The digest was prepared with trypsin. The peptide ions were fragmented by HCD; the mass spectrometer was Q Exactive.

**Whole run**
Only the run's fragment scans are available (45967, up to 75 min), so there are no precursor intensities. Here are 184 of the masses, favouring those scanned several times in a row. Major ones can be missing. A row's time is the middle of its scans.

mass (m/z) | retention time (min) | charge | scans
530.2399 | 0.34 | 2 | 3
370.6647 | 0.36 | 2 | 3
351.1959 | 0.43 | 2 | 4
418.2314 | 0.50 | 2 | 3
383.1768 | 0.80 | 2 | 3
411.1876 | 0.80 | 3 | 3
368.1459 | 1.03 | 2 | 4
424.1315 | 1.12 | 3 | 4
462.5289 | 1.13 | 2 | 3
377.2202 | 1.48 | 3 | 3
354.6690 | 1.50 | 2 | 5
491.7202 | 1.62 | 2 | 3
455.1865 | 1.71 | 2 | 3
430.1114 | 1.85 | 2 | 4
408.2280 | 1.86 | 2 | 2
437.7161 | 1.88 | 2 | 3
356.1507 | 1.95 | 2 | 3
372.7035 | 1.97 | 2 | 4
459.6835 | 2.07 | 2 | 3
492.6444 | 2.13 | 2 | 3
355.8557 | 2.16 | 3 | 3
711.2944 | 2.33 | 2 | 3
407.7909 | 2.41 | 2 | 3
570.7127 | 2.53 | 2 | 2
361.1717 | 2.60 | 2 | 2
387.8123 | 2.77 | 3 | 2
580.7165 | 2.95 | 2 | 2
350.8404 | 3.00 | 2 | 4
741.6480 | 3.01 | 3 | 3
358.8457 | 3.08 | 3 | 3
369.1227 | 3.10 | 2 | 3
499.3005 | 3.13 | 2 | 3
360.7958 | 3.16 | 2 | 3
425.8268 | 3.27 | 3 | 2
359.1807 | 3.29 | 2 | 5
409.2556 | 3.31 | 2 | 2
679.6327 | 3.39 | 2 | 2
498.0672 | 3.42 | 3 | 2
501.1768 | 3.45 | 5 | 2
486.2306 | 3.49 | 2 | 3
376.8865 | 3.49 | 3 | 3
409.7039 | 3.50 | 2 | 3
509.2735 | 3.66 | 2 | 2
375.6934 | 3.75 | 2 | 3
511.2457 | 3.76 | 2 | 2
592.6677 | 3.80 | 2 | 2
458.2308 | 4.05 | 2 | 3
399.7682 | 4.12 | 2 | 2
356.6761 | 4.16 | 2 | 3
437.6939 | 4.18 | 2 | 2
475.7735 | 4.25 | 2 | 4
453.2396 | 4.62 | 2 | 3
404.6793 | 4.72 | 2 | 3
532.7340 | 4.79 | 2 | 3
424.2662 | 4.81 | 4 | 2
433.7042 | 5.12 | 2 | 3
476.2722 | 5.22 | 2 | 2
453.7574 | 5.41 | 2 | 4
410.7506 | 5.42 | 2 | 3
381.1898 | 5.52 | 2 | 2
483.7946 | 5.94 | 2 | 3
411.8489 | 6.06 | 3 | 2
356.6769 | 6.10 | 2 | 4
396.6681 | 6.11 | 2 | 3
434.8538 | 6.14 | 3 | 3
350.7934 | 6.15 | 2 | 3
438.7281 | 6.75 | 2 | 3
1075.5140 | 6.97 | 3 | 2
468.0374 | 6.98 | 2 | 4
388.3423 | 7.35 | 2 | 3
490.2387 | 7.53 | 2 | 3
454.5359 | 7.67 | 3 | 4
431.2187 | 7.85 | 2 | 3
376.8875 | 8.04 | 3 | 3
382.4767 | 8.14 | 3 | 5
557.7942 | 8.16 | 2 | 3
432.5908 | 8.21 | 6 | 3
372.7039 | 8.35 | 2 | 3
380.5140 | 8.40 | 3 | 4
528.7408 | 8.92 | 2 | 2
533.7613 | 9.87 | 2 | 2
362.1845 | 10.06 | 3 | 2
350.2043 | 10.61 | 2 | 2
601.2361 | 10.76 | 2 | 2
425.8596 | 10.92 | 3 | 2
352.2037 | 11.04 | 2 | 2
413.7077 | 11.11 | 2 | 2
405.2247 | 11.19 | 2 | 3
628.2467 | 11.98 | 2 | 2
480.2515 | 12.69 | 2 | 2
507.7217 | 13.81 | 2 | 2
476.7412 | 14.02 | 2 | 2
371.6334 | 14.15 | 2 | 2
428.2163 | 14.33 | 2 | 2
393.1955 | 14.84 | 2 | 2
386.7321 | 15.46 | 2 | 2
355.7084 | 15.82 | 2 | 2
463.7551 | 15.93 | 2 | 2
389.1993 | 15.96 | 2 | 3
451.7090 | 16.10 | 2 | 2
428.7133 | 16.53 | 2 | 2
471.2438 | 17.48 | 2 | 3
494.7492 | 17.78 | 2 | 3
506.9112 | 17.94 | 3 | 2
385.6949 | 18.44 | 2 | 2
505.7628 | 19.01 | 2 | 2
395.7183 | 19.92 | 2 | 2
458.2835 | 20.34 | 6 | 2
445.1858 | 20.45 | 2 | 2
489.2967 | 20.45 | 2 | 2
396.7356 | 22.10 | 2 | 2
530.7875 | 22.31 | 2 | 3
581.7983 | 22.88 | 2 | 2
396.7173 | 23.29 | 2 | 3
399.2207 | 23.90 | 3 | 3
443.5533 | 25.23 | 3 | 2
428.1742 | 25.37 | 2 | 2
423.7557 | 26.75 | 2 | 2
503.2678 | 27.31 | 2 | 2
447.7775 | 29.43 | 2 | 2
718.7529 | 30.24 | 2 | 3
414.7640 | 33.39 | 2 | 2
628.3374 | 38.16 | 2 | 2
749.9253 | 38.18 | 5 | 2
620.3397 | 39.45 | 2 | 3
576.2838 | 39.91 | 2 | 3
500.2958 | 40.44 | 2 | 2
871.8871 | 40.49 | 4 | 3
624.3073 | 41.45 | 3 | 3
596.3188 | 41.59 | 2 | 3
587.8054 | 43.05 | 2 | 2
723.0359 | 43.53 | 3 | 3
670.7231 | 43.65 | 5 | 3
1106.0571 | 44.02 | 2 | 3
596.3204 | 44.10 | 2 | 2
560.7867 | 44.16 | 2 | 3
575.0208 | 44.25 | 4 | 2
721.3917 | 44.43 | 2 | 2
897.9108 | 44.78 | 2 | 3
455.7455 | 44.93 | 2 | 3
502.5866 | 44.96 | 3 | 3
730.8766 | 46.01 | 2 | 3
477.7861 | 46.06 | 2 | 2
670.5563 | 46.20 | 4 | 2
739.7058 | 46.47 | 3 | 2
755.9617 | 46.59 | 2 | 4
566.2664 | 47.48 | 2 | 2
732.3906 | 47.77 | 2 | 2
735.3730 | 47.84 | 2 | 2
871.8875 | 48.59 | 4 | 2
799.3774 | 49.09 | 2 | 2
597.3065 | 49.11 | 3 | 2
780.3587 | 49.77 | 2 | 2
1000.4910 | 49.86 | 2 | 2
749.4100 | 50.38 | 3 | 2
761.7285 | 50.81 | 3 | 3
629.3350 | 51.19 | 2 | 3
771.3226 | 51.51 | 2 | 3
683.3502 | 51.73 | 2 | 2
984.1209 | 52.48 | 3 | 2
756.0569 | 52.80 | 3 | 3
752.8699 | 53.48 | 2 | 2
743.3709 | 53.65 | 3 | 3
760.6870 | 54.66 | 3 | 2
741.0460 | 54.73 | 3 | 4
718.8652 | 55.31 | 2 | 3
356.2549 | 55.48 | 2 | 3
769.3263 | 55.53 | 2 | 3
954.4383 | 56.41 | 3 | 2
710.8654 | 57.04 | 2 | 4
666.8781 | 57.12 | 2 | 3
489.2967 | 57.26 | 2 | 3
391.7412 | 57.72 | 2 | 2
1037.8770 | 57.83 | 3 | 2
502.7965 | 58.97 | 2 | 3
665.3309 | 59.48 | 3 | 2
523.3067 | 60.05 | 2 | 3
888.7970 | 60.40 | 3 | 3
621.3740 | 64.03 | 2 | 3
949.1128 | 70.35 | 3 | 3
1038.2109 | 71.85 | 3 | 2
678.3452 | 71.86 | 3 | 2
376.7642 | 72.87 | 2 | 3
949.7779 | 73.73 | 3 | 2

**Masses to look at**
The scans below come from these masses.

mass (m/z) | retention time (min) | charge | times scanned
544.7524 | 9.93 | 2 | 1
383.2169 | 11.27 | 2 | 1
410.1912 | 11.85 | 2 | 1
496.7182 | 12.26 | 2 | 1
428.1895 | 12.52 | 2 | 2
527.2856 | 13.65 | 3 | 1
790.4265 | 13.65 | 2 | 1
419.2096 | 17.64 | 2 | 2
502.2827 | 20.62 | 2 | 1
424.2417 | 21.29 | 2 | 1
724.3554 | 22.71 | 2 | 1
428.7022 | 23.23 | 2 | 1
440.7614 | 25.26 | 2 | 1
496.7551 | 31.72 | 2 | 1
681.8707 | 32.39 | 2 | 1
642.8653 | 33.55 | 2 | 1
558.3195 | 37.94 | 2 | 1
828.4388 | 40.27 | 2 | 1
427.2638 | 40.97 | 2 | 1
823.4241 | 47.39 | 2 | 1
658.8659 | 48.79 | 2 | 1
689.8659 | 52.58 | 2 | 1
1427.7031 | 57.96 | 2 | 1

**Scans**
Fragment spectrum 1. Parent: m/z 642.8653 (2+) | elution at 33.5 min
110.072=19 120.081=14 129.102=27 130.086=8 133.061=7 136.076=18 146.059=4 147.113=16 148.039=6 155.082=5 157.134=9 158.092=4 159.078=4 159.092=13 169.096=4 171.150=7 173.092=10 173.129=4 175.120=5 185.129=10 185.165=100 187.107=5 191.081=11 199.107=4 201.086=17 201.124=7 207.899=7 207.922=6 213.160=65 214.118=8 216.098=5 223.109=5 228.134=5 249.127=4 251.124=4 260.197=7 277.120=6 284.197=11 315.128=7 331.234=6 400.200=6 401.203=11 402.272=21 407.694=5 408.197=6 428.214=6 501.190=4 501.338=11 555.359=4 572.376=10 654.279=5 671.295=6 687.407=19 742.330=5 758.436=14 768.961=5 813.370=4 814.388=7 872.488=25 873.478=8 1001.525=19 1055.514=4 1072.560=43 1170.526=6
Peptide call: VLAENADAVAALK 99%
Fragment assignments: {"129.102": "y1-H2O", "130.086": "y1-NH3", "147.113": "y1", "157.134": "internal LA-CO", "173.092": "internal AE-CO", "185.129": "internal LA", "185.165": "a2", "201.086": "internal AE", "213.160": "b2", "260.197": "y2", "284.197": "b3", "315.128": "internal AEN", "331.234": "y3", "402.272": "y4", "428.214": "internal LAEN", "501.338": "y5", "572.376": "y6", "687.407": "y7", "758.436": "y8", "872.488": "y9", "1001.525": "y10", "1072.560": "y11"}

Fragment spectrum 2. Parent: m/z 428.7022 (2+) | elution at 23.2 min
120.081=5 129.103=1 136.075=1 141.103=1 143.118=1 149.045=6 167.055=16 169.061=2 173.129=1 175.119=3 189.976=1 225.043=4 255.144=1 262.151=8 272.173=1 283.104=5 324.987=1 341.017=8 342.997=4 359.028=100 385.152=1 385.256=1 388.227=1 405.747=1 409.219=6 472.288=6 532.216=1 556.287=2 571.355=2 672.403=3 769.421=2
Peptide call: EGNFFSR 99%
Fragment assignments: {"120.081": "imm(F)", "169.061": "b2-H2O", "175.119": "y1", "262.151": "y2", "283.104": "b3-H2O", "409.219": "y3", "556.287": "y4"}

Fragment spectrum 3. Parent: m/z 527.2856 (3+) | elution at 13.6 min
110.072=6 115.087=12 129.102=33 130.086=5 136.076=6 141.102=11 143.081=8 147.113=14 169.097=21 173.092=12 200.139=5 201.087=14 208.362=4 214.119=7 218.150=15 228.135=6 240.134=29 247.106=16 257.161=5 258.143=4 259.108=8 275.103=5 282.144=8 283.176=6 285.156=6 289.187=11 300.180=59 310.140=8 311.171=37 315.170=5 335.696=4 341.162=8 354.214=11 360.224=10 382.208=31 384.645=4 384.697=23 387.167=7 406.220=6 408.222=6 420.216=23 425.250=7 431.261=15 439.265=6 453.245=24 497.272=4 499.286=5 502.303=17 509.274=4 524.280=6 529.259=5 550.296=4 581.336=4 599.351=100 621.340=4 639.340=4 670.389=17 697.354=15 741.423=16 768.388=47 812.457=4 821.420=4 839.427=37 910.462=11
Peptide call: AEEKPAAAAAAPAAAAAK 99%
Fragment assignments: {"115.087": "internal AA-CO", "129.102": "y1-H2O", "130.086": "y1-NH3", "141.102": "internal PA-CO", "143.081": "internal AA", "147.113": "y1", "169.097": "internal PA", "173.092": "a2", "200.139": "y2-H2O", "201.087": "b2", "214.119": "internal AAA", "218.150": "y2", "240.134": "internal PAA", "258.143": "internal EK", "285.156": "internal AAAA", "289.187": "y3", "300.180": "y7++", "311.171": "internal PAAA", "335.696": "y8++", "360.224": "y4", "382.208": "internal PAAAA", "384.697": "b8++", "420.216": "b9++", "431.261": "y5", "453.245": "internal PAAAAA", "502.303": "y6", "599.351": "y7", "670.389": "y8", "697.354": "b7", "741.423": "y9", "768.388": "b8", "812.457": "y10", "821.420": "b9-H2O", "839.427": "b9", "910.462": "b10"}

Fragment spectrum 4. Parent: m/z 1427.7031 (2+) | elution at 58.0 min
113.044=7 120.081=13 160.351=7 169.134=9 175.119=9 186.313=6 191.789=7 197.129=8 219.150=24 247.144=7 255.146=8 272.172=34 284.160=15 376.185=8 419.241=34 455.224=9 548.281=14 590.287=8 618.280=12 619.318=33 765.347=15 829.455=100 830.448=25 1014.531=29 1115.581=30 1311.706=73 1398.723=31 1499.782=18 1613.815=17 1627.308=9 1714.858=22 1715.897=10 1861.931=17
Peptide call: FVEPVSGNYFTNTSPVTGQPIAEFPR 99%
Fragment assignments: {"120.081": "imm(F)", "169.134": "internal PV-CO", "175.119": "y1", "197.129": "internal PV", "219.150": "a2", "247.144": "b2", "255.146": "y2-NH3", "272.172": "y2", "284.160": "internal PVS", "376.185": "b3", "419.241": "y3", "455.224": "b4-H2O", "548.281": "y4", "619.318": "y5", "829.455": "y7", "1014.531": "y9", "1115.581": "y10", "1311.706": "y12", "1398.723": "y13", "1499.782": "y14", "1613.815": "y15", "1714.858": "y16", "1861.931": "y17"}

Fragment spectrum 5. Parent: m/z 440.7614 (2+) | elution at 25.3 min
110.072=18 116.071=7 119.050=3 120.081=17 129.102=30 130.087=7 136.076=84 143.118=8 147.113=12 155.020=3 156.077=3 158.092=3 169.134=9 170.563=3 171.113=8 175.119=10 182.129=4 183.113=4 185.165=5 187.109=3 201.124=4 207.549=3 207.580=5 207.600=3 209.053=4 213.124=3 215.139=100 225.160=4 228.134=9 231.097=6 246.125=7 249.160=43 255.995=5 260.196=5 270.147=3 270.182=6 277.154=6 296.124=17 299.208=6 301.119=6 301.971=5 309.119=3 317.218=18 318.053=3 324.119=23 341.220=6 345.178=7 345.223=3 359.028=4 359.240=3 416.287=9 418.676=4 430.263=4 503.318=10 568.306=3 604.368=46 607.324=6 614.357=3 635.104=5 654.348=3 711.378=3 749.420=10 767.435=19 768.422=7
Peptide call: LYTSVGLK 99%
Fragment assignments: {"129.102": "y1-H2O", "130.087": "y1-NH3", "136.076": "imm(Y)", "147.113": "y1", "249.160": "a2", "260.196": "y2", "270.182": "internal VGL", "277.154": "b2", "299.208": "y3-H2O", "317.218": "y3", "345.178": "internal TSVG", "416.287": "y4", "503.318": "y5", "604.368": "y6", "749.420": "y7-H2O", "767.435": "y7"}

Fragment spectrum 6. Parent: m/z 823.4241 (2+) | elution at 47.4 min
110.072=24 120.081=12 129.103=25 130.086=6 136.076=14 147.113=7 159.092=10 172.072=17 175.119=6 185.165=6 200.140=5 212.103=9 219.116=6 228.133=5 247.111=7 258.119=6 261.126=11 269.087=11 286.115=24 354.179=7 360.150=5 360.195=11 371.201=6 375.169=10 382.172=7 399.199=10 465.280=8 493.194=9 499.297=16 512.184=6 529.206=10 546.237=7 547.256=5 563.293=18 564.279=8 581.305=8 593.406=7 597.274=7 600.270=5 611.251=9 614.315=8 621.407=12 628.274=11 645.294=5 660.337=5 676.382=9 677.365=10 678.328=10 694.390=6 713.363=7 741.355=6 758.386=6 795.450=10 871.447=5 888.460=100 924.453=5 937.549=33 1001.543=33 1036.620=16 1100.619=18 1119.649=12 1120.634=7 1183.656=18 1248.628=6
Peptide call: GNNLM(ox)VLPLDQM(ox)LR 99%
Fragment assignments: {"172.072": "b2", "175.119": "y1", "200.140": "internal NL-CO", "219.116": "internal M(ox)V-CO", "228.133": "internal NL", "247.111": "internal M(ox)V", "258.119": "a3", "261.126": "internal LM(ox)", "269.087": "b3-NH3", "286.115": "b3", "360.195": "internal LM(ox)V", "375.169": "internal NLM(ox)", "382.172": "b4-NH3", "399.199": "b4", "499.297": "y4-CH4SO", "529.206": "b5-NH3", "546.237": "b5", "563.293": "y4", "581.305": "b6-CH4SO", "628.274": "b6-NH3", "645.294": "b6", "678.328": "y5", "694.390": "b7-CH4SO", "741.355": "b7-NH3", "758.386": "b7", "871.447": "y7-NH3", "888.460": "y7", "937.549": "y8-CH4SO", "1001.543": "y8", "1036.620": "y9-CH4SO", "1100.619": "y9", "1183.656": "y10-CH4SO"}

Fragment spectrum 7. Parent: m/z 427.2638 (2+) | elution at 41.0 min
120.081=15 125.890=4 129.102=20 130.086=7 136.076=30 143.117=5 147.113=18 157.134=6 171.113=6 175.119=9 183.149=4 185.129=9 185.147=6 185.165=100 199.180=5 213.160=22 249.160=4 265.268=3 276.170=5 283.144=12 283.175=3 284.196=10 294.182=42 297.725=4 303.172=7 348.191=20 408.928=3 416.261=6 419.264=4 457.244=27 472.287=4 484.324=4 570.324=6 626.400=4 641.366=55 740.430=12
Peptide call: LVALYFK 95%
Fragment assignments: {"120.081": "imm(F)", "129.102": "y1-H2O", "130.086": "y1-NH3", "136.076": "imm(Y)", "143.117": "internal VA-CO", "147.113": "y1", "157.134": "internal AL-CO", "171.113": "internal VA", "185.129": "internal AL", "185.165": "a2", "213.160": "b2", "276.170": "y2-H2O", "284.196": "b3", "294.182": "y2", "348.191": "internal ALY", "457.244": "y3", "570.324": "y4", "641.366": "y5", "740.430": "y6"}

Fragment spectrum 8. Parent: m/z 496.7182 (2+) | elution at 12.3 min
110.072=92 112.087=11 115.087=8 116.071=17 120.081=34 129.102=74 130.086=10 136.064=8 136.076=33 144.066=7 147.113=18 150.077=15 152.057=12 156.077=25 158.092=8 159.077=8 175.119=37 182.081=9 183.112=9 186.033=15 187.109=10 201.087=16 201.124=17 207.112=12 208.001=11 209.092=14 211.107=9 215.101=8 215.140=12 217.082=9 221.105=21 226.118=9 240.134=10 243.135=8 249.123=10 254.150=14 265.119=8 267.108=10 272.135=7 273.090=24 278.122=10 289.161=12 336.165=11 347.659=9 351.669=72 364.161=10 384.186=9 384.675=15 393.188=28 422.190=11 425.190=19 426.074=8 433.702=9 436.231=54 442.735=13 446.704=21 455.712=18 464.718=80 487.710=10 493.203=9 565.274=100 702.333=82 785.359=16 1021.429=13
Peptide call: (ac)-TM(ox)HEFNR 99%
Fragment assignments: {"110.072": "imm(H)", "112.087": "imm(R-NH3)", "116.071": "a1", "120.081": "imm(F)", "144.066": "b1", "158.092": "y1-NH3", "175.119": "y1", "267.108": "internal HE", "272.135": "y2-NH3", "273.090": "b2-H2O", "289.161": "y2", "351.669": "y5++", "364.161": "b3-CH4SO", "393.188": "y6-CH4SO++", "425.190": "y6++", "436.231": "y3", "464.718": "precursor-CH4SO++", "487.710": "precursor-H2O++", "493.203": "b4-CH4SO", "565.274": "y4", "702.333": "y5"}

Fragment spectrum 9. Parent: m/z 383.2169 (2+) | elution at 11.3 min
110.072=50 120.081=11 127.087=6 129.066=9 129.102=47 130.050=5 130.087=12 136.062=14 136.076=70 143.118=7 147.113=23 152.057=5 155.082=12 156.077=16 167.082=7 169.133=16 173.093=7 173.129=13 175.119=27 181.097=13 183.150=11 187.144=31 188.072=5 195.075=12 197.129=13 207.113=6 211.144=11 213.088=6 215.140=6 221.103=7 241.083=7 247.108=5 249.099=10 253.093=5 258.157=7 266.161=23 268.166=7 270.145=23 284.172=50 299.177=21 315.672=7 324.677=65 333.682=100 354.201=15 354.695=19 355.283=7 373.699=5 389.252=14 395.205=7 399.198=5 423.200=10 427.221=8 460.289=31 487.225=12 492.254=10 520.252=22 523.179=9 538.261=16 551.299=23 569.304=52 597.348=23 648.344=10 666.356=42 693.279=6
Peptide call: VPGLDHK 99%
Fragment assignments: {"110.072": "imm(H)", "129.102": "y1-H2O", "130.087": "y1-NH3", "147.113": "y1", "169.133": "a2", "197.129": "b2", "266.161": "y2-H2O", "268.166": "internal PGL", "284.172": "y2", "324.677": "y6-H2O++", "333.682": "y6++", "399.198": "y3", "423.200": "internal GLDH", "520.252": "internal PGLDH", "551.299": "y5-H2O", "569.304": "y5", "648.344": "y6-H2O", "666.356": "y6"}

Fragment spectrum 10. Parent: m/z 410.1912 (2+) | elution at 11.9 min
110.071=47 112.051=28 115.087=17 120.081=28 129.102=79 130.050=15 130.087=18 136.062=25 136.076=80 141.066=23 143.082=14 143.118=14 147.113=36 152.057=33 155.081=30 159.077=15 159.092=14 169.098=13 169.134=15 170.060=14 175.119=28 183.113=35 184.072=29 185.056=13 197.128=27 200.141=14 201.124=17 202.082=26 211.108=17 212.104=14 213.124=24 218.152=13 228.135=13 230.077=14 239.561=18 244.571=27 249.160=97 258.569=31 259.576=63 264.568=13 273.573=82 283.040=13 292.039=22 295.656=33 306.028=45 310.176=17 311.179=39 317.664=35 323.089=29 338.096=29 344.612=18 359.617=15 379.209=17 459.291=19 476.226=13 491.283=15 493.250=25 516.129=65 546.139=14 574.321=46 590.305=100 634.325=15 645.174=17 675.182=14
Peptide call: NDPNFGR 50% or another sequence or form 50%
Fragment assignments: {"120.081": "imm(F)", "175.119": "y1", "202.082": "a2", "230.077": "b2", "295.656": "y5++", "379.209": "y3", "476.226": "y4-NH3", "493.250": "y4", "590.305": "y5"}

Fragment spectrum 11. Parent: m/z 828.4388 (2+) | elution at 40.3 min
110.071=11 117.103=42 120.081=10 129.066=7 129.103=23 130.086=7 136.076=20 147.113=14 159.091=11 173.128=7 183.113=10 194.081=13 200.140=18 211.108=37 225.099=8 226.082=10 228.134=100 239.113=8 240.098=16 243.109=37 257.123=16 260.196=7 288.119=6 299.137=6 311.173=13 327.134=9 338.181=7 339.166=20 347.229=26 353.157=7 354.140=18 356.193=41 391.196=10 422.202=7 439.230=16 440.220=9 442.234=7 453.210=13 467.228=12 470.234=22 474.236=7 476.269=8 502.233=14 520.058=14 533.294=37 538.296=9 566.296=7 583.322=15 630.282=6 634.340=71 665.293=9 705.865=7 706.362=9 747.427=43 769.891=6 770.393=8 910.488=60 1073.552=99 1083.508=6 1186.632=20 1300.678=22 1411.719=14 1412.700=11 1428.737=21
Peptide call: VQQNIYYITGESLK 99%
Fragment assignments: {"129.103": "y1-H2O", "130.086": "y1-NH3", "136.076": "imm(Y)", "147.113": "y1", "200.140": "a2", "211.108": "b2-NH3", "228.134": "b2", "243.109": "internal QN", "257.123": "internal QQ", "260.196": "y2", "288.119": "internal TGE", "299.137": "internal YY-CO", "327.134": "internal YY", "338.181": "b3-H2O", "339.166": "b3-NH3", "347.229": "y3", "356.193": "b3", "391.196": "internal NIY", "440.220": "internal IYY", "453.210": "b4-NH3", "470.234": "b4", "476.269": "y4", "533.294": "y5", "566.296": "b5-NH3", "583.322": "b5", "634.340": "y6", "705.865": "y12-H2O++", "706.362": "y12-NH3++", "747.427": "y7", "769.891": "y13-H2O++", "770.393": "y13-NH3++", "910.488": "y8", "1073.552": "y9", "1186.632": "y10", "1300.678": "y11", "1411.719": "y12-NH3", "1428.737": "y12"}

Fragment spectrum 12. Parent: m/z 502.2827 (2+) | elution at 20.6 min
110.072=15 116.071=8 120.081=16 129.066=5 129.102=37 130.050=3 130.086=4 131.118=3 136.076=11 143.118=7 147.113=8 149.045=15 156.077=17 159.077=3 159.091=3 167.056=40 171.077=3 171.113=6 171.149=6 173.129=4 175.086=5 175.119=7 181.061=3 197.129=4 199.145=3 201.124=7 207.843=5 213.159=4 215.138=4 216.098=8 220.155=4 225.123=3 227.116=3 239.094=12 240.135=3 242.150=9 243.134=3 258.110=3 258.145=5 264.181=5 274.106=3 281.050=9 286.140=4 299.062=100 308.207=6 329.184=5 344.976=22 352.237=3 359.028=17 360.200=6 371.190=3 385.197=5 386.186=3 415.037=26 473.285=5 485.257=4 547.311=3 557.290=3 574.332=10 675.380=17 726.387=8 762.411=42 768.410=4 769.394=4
Peptide call: AGISTTLNAR 99%
Fragment assignments: {"129.066": "b2", "175.119": "y1", "242.150": "b3", "329.184": "b4", "360.200": "y3", "473.285": "y4", "574.332": "y5", "675.380": "y6", "762.411": "y7"}

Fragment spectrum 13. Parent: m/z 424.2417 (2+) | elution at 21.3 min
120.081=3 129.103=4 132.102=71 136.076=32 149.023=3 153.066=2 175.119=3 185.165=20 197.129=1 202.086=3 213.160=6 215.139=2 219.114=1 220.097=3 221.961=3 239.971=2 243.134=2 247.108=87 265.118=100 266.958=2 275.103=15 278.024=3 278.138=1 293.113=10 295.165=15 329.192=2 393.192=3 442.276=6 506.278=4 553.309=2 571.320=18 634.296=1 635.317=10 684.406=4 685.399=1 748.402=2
Peptide call: VLEIAM(ox)R 90%
Fragment assignments: {"175.119": "y1", "185.165": "a2", "213.160": "b2", "329.192": "y3-CH4SO", "393.192": "y3", "442.276": "y4-CH4SO", "506.278": "y4", "571.320": "y5-CH4SO", "635.317": "y5", "684.406": "y6-CH4SO", "748.402": "y6"}

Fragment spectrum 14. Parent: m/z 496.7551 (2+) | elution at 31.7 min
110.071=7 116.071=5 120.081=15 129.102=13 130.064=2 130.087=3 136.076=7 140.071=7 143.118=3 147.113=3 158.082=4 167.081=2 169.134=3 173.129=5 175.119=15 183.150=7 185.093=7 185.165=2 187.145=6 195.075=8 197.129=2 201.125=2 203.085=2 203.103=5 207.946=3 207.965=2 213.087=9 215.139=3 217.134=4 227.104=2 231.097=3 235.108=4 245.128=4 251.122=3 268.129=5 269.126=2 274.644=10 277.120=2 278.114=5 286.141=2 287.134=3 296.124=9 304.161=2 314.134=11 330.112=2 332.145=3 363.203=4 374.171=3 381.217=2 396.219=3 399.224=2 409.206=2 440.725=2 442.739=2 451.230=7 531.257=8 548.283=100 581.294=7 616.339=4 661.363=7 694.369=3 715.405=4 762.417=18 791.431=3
Peptide call: ETTLPFER 99%
Fragment assignments: {"120.081": "imm(F)", "175.119": "y1", "187.145": "internal TL-CO", "197.129": "internal TL-H2O", "203.103": "a2", "213.087": "b2-H2O", "215.139": "internal TL", "217.134": "internal PF-CO", "231.097": "b2", "245.128": "internal PF", "274.644": "y4++", "277.120": "internal FE", "287.134": "y2-NH3", "304.161": "y2", "314.134": "b3-H2O", "332.145": "b3", "374.171": "internal PFE", "451.230": "y3", "531.257": "y4-NH3", "548.283": "y4", "661.363": "y5", "762.417": "y6"}

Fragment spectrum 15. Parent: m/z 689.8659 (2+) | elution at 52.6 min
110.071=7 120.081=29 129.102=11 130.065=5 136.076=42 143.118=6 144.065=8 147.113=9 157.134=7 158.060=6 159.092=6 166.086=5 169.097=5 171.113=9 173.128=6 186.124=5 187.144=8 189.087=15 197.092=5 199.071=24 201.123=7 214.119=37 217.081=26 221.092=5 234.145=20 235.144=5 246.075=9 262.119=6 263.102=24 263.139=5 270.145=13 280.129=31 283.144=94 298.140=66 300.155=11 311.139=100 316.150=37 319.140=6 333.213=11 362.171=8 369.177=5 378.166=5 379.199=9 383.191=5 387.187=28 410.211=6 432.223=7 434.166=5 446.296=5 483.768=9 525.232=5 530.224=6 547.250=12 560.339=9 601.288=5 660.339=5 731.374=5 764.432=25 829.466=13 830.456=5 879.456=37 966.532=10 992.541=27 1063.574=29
Peptide call: DTVALDGFNLVSK 99%
Fragment assignments: {"120.081": "imm(F)", "129.102": "y1-H2O", "147.113": "y1", "189.087": "a2", "199.071": "b2-H2O", "217.081": "b2", "234.145": "y2", "298.140": "b3-H2O", "300.155": "internal ALD", "316.150": "b3", "319.140": "internal GFN", "333.213": "y3", "369.177": "b4-H2O", "387.187": "b4", "432.223": "internal GFNL", "434.166": "internal DGFN", "446.296": "y4", "560.339": "y5", "764.432": "y7", "879.456": "y8", "992.541": "y9", "1063.574": "y10"}

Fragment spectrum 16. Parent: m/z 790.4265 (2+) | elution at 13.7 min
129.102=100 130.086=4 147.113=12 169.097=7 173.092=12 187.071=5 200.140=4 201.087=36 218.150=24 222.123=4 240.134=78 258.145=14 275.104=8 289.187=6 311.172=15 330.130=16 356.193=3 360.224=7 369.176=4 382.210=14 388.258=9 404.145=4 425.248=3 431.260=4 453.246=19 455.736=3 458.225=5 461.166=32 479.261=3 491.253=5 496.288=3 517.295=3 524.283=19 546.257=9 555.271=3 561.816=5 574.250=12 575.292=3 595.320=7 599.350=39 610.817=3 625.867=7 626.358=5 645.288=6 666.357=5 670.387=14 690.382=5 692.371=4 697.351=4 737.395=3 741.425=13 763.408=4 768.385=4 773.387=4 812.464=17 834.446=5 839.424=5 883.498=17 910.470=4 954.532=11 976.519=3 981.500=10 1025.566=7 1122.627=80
The same neutral mass as scan 3, at another charge and at about the same time. The peaks in common include that scan's y2, y3, y4, y5, y7, y8, y9 and y10.
Peptide call: AEEKPAAAAAAPAAAAAK 99%
Fragment assignments: {"129.102": "y1-H2O", "130.086": "y1-NH3", "147.113": "y1", "169.097": "internal PA", "173.092": "a2", "200.140": "y2-H2O", "201.087": "b2", "218.150": "y2", "240.134": "internal PAA", "258.145": "internal EK", "289.187": "y3", "311.172": "internal PAAA", "330.130": "b3", "360.224": "y4", "382.210": "internal PAAAA", "431.260": "y5", "453.246": "internal PAAAAA", "455.736": "b10++", "458.225": "b4", "491.253": "b11++", "555.271": "b5", "561.816": "y14++", "599.350": "y7", "610.817": "b14++", "625.867": "y15++", "670.387": "y8", "690.382": "y16++", "697.351": "b7", "741.425": "y9", "768.385": "b8", "812.464": "y10", "839.424": "b9", "883.498": "y11", "910.470": "b10", "954.532": "y12", "981.500": "b11", "1025.566": "y13", "1122.627": "y14"}

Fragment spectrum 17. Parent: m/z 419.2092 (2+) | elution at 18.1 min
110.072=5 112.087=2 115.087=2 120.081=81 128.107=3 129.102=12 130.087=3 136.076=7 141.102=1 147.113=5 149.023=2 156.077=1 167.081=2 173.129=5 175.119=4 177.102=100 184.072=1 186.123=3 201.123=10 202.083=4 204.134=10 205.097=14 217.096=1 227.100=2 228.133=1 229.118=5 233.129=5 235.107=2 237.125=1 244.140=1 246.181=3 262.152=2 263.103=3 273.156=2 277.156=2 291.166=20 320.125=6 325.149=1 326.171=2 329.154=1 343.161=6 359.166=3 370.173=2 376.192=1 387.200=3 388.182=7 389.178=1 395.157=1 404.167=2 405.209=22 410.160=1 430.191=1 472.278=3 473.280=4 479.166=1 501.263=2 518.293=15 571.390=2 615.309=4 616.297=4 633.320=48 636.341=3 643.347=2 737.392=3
Peptide call: GFDINSGK 99%
Fragment assignments: {"120.081": "imm(F)", "129.102": "y1-H2O", "130.087": "y1-NH3", "147.113": "y1", "177.102": "a2", "184.072": "internal NS-H2O", "186.123": "y2-H2O", "201.123": "internal DI-CO", "202.083": "internal NS", "204.134": "y2", "205.097": "b2", "228.133": "internal IN", "229.118": "internal DI", "235.107": "internal FD-CO", "263.103": "internal FD", "273.156": "y3-H2O", "291.166": "y3", "320.125": "b3", "343.161": "internal DIN", "387.200": "y4-H2O", "388.182": "y4-NH3", "405.209": "y4", "430.191": "internal DINS", "501.263": "y5-NH3", "518.293": "y5", "615.309": "y6-H2O", "616.297": "y6-NH3", "633.320": "y6"}

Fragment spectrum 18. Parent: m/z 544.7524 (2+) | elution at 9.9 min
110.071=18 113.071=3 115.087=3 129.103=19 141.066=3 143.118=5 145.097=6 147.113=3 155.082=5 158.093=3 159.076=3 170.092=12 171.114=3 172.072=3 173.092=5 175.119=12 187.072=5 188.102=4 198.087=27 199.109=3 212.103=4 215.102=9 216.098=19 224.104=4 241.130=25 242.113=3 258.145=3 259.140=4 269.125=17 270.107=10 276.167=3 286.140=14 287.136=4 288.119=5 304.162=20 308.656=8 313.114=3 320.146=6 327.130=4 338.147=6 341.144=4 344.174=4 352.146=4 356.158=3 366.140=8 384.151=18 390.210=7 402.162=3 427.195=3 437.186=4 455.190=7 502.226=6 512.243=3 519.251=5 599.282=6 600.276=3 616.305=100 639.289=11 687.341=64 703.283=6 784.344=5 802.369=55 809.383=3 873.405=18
Peptide call: GGTADAPENTR 99%
Fragment assignments: {"141.066": "internal GT-H2O", "145.097": "internal TA-CO", "155.082": "internal TA-H2O", "158.093": "y1-NH3", "159.076": "internal GT", "173.092": "internal TA", "175.119": "y1", "187.072": "internal AD", "188.102": "a3", "198.087": "b3-H2O", "216.098": "b3", "259.140": "y2-NH3", "269.125": "b4-H2O", "270.107": "internal TAD-H2O", "276.167": "y2", "287.136": "b4", "288.119": "internal TAD", "308.656": "y5++", "341.144": "internal PEN", "344.174": "y6++", "384.151": "b5-H2O", "390.210": "y3", "402.162": "b5", "455.190": "b6-H2O", "502.226": "y4-NH3", "519.251": "y4", "599.282": "y5-NH3", "616.305": "y5", "687.341": "y6", "802.369": "y7", "873.405": "y8"}

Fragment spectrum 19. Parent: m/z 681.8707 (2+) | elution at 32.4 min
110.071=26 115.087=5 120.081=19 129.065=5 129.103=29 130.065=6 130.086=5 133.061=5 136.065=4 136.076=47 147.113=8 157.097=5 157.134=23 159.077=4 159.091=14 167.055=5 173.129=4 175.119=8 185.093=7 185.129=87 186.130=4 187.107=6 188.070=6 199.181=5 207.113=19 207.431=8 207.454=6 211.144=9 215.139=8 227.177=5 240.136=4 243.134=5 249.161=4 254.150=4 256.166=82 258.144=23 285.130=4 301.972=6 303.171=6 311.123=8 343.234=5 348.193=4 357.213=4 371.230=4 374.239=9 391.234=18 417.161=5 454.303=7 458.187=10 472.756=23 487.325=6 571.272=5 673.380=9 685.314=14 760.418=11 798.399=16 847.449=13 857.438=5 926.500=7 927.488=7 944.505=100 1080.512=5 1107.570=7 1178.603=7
Peptide call: IAAYPSSGEINIK 99%
Fragment assignments: {"129.103": "y1-H2O", "130.086": "y1-NH3", "136.076": "imm(Y)", "147.113": "y1", "157.097": "internal PS-CO", "157.134": "a2", "185.093": "internal PS", "185.129": "b2", "215.139": "internal EI-CO", "243.134": "internal EI", "256.166": "b3", "357.213": "y3-NH3", "374.239": "y3", "458.187": "internal PSSGE", "472.756": "y9++", "487.325": "y4", "571.272": "internal PSSGEI", "673.380": "y6", "760.418": "y7", "847.449": "y8", "926.500": "y9-H2O", "927.488": "y9-NH3", "944.505": "y9", "1107.570": "y10", "1178.603": "y11"}

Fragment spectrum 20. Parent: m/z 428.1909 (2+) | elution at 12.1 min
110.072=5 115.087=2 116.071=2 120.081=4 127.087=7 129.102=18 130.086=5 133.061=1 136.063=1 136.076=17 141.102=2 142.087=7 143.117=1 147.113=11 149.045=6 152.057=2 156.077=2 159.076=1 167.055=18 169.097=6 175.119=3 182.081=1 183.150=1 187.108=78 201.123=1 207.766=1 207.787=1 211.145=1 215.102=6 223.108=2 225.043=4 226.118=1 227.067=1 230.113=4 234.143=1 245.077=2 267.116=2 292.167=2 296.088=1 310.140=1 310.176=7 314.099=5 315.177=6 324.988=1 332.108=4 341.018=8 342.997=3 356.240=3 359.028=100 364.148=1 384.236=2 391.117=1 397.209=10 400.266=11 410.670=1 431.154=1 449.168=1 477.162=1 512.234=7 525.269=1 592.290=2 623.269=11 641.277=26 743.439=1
Peptide call: DVEDSYK 90%
Fragment assignments: {"129.102": "y1-H2O", "130.086": "y1-NH3", "136.076": "imm(Y)", "147.113": "y1", "187.108": "a2", "215.102": "b2", "292.167": "y2-H2O", "310.176": "y2", "314.099": "internal EDS-H2O", "332.108": "internal EDS", "397.209": "y3", "512.234": "y4", "623.269": "y5-H2O", "641.277": "y5"}

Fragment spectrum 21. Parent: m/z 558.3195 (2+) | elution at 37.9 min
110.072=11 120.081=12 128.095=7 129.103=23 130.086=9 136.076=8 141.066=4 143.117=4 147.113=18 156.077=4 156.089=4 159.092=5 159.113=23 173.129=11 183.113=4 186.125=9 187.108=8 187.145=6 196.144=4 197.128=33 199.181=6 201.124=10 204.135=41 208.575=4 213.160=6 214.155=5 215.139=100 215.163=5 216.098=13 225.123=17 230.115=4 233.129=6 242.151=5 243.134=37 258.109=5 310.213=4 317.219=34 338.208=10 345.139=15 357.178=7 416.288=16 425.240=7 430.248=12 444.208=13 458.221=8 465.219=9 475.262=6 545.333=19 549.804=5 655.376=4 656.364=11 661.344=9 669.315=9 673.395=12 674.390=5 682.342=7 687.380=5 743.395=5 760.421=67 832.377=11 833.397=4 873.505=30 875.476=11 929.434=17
Peptide call: ELLSQEVLGK 99%
Fragment assignments: {"129.103": "y1-H2O", "130.086": "y1-NH3", "147.113": "y1", "173.129": "internal LS-CO", "183.113": "internal LS-H2O", "186.125": "y2-H2O", "187.108": "y2-NH3", "201.124": "internal LS", "204.135": "y2", "213.160": "internal VL", "215.139": "a2", "216.098": "internal SQ", "225.123": "b2-H2O", "230.115": "internal QE-CO", "243.134": "b2", "258.109": "internal QE", "317.219": "y3", "338.208": "b3-H2O", "345.139": "internal SQE", "357.178": "internal QEV", "416.288": "y4", "425.240": "b4-H2O", "444.208": "internal SQEV", "545.333": "y5", "549.804": "precursor-NH3++", "655.376": "y6-H2O", "656.364": "y6-NH3", "673.395": "y6", "682.342": "b6-H2O", "743.395": "y7-NH3", "760.421": "y7", "873.505": "y8"}

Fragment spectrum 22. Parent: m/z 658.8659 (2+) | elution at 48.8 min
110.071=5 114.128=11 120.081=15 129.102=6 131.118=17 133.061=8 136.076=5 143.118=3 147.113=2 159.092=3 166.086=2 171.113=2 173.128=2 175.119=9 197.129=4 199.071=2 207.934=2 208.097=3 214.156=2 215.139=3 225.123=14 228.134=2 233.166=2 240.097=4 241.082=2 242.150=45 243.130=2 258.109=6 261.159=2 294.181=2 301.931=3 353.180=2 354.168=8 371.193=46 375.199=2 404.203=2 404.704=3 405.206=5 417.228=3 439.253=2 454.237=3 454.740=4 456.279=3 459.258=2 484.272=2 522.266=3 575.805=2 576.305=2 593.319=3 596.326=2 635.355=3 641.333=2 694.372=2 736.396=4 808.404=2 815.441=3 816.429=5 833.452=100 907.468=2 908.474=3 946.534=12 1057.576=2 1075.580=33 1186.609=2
Peptide call: LQEIPTLFAER 99%
Fragment assignments: {"120.081": "imm(F)", "175.119": "y1", "197.129": "internal TL-H2O", "214.156": "a2", "215.139": "internal TL", "225.123": "b2-NH3", "233.166": "internal LF-CO", "240.097": "internal QE-H2O", "242.150": "b2", "258.109": "internal QE", "261.159": "internal LF", "353.180": "b3-H2O", "354.168": "b3-NH3", "371.193": "b3", "375.199": "y3", "417.228": "y7++", "456.279": "a4", "459.258": "internal PTLF", "484.272": "b4", "522.266": "y4", "593.319": "y10-H2O++", "635.355": "y5", "736.396": "y6", "815.441": "y7-H2O", "816.429": "y7-NH3", "833.452": "y7", "946.534": "y8", "1057.576": "y9-H2O", "1075.580": "y9", "1186.609": "y10-NH3"}

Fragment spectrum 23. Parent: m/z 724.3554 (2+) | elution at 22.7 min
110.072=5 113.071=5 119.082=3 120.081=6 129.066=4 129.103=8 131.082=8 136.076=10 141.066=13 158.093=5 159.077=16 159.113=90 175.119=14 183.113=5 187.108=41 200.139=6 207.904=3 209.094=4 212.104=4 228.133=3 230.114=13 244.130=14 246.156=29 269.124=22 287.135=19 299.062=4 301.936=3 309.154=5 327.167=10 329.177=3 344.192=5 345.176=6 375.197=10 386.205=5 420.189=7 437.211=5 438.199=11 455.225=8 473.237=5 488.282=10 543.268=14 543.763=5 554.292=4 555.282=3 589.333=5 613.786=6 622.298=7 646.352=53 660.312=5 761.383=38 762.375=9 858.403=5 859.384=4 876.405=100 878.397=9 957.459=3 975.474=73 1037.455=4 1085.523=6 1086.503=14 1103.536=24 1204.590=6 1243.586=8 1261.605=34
Peptide call: SVGTQVDDGTLEAR 99%
Fragment assignments: {"131.082": "internal GT-CO", "141.066": "internal GT-H2O", "158.093": "y1-NH3", "159.077": "internal GT", "159.113": "a2", "175.119": "y1", "187.108": "b2", "200.139": "internal QV-CO", "212.104": "internal TQ-H2O", "228.133": "internal QV", "230.114": "internal TQ", "244.130": "b3", "246.156": "y2", "269.124": "internal GTQ-H2O", "287.135": "internal GTQ", "327.167": "b4-H2O", "345.176": "b4", "375.197": "y3", "386.205": "internal VGTQ", "455.225": "b5-H2O", "473.237": "b5", "488.282": "y4", "543.268": "y10-H2O++", "543.763": "y10-NH3++", "554.292": "b6-H2O", "555.282": "b6-NH3", "589.333": "y5", "622.298": "y12-H2O++", "646.352": "y6", "761.383": "y7", "858.403": "y8-H2O", "859.384": "b9", "876.405": "y8", "957.459": "y9-H2O", "975.474": "y9", "1085.523": "y10-H2O", "1086.503": "y10-NH3", "1103.536": "y10", "1204.590": "y11", "1243.586": "y12-H2O", "1261.605": "y12"}

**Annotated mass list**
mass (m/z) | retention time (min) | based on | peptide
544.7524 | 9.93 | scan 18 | GGTADAPENTR
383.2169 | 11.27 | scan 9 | VPGLDHK
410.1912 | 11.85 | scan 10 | NDPNFGR (uncertain)
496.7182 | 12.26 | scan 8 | (ac)-TM(ox)HEFNR
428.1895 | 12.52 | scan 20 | DVEDSYK
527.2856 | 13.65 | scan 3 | AEEKPAAAAAAPAAAAAK
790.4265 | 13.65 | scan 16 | AEEKPAAAAAAPAAAAAK
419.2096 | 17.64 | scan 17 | GFDINSGK
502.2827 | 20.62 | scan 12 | AGISTTLNAR
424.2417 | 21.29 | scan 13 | VLEIAM(ox)R
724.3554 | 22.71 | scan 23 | SVGTQVDDGTLEAR
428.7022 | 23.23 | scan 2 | EGNFFSR
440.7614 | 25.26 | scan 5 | LYTSVGLK
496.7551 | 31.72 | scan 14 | ETTLPFER
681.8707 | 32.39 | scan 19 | IAAYPSSGEINIK
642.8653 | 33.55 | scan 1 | VLAENADAVAALK
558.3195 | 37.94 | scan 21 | ELLSQEVLGK
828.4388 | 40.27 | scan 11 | VQQNIYYITGESLK
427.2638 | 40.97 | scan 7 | LVALYFK
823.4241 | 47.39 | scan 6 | GNNLM(ox)VLPLDQM(ox)LR
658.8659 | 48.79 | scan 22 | LQEIPTLFAER
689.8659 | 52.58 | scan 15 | DTVALDGFNLVSK
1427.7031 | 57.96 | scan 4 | FVEPVSGNYFTNTSPVTGQPIAEFPR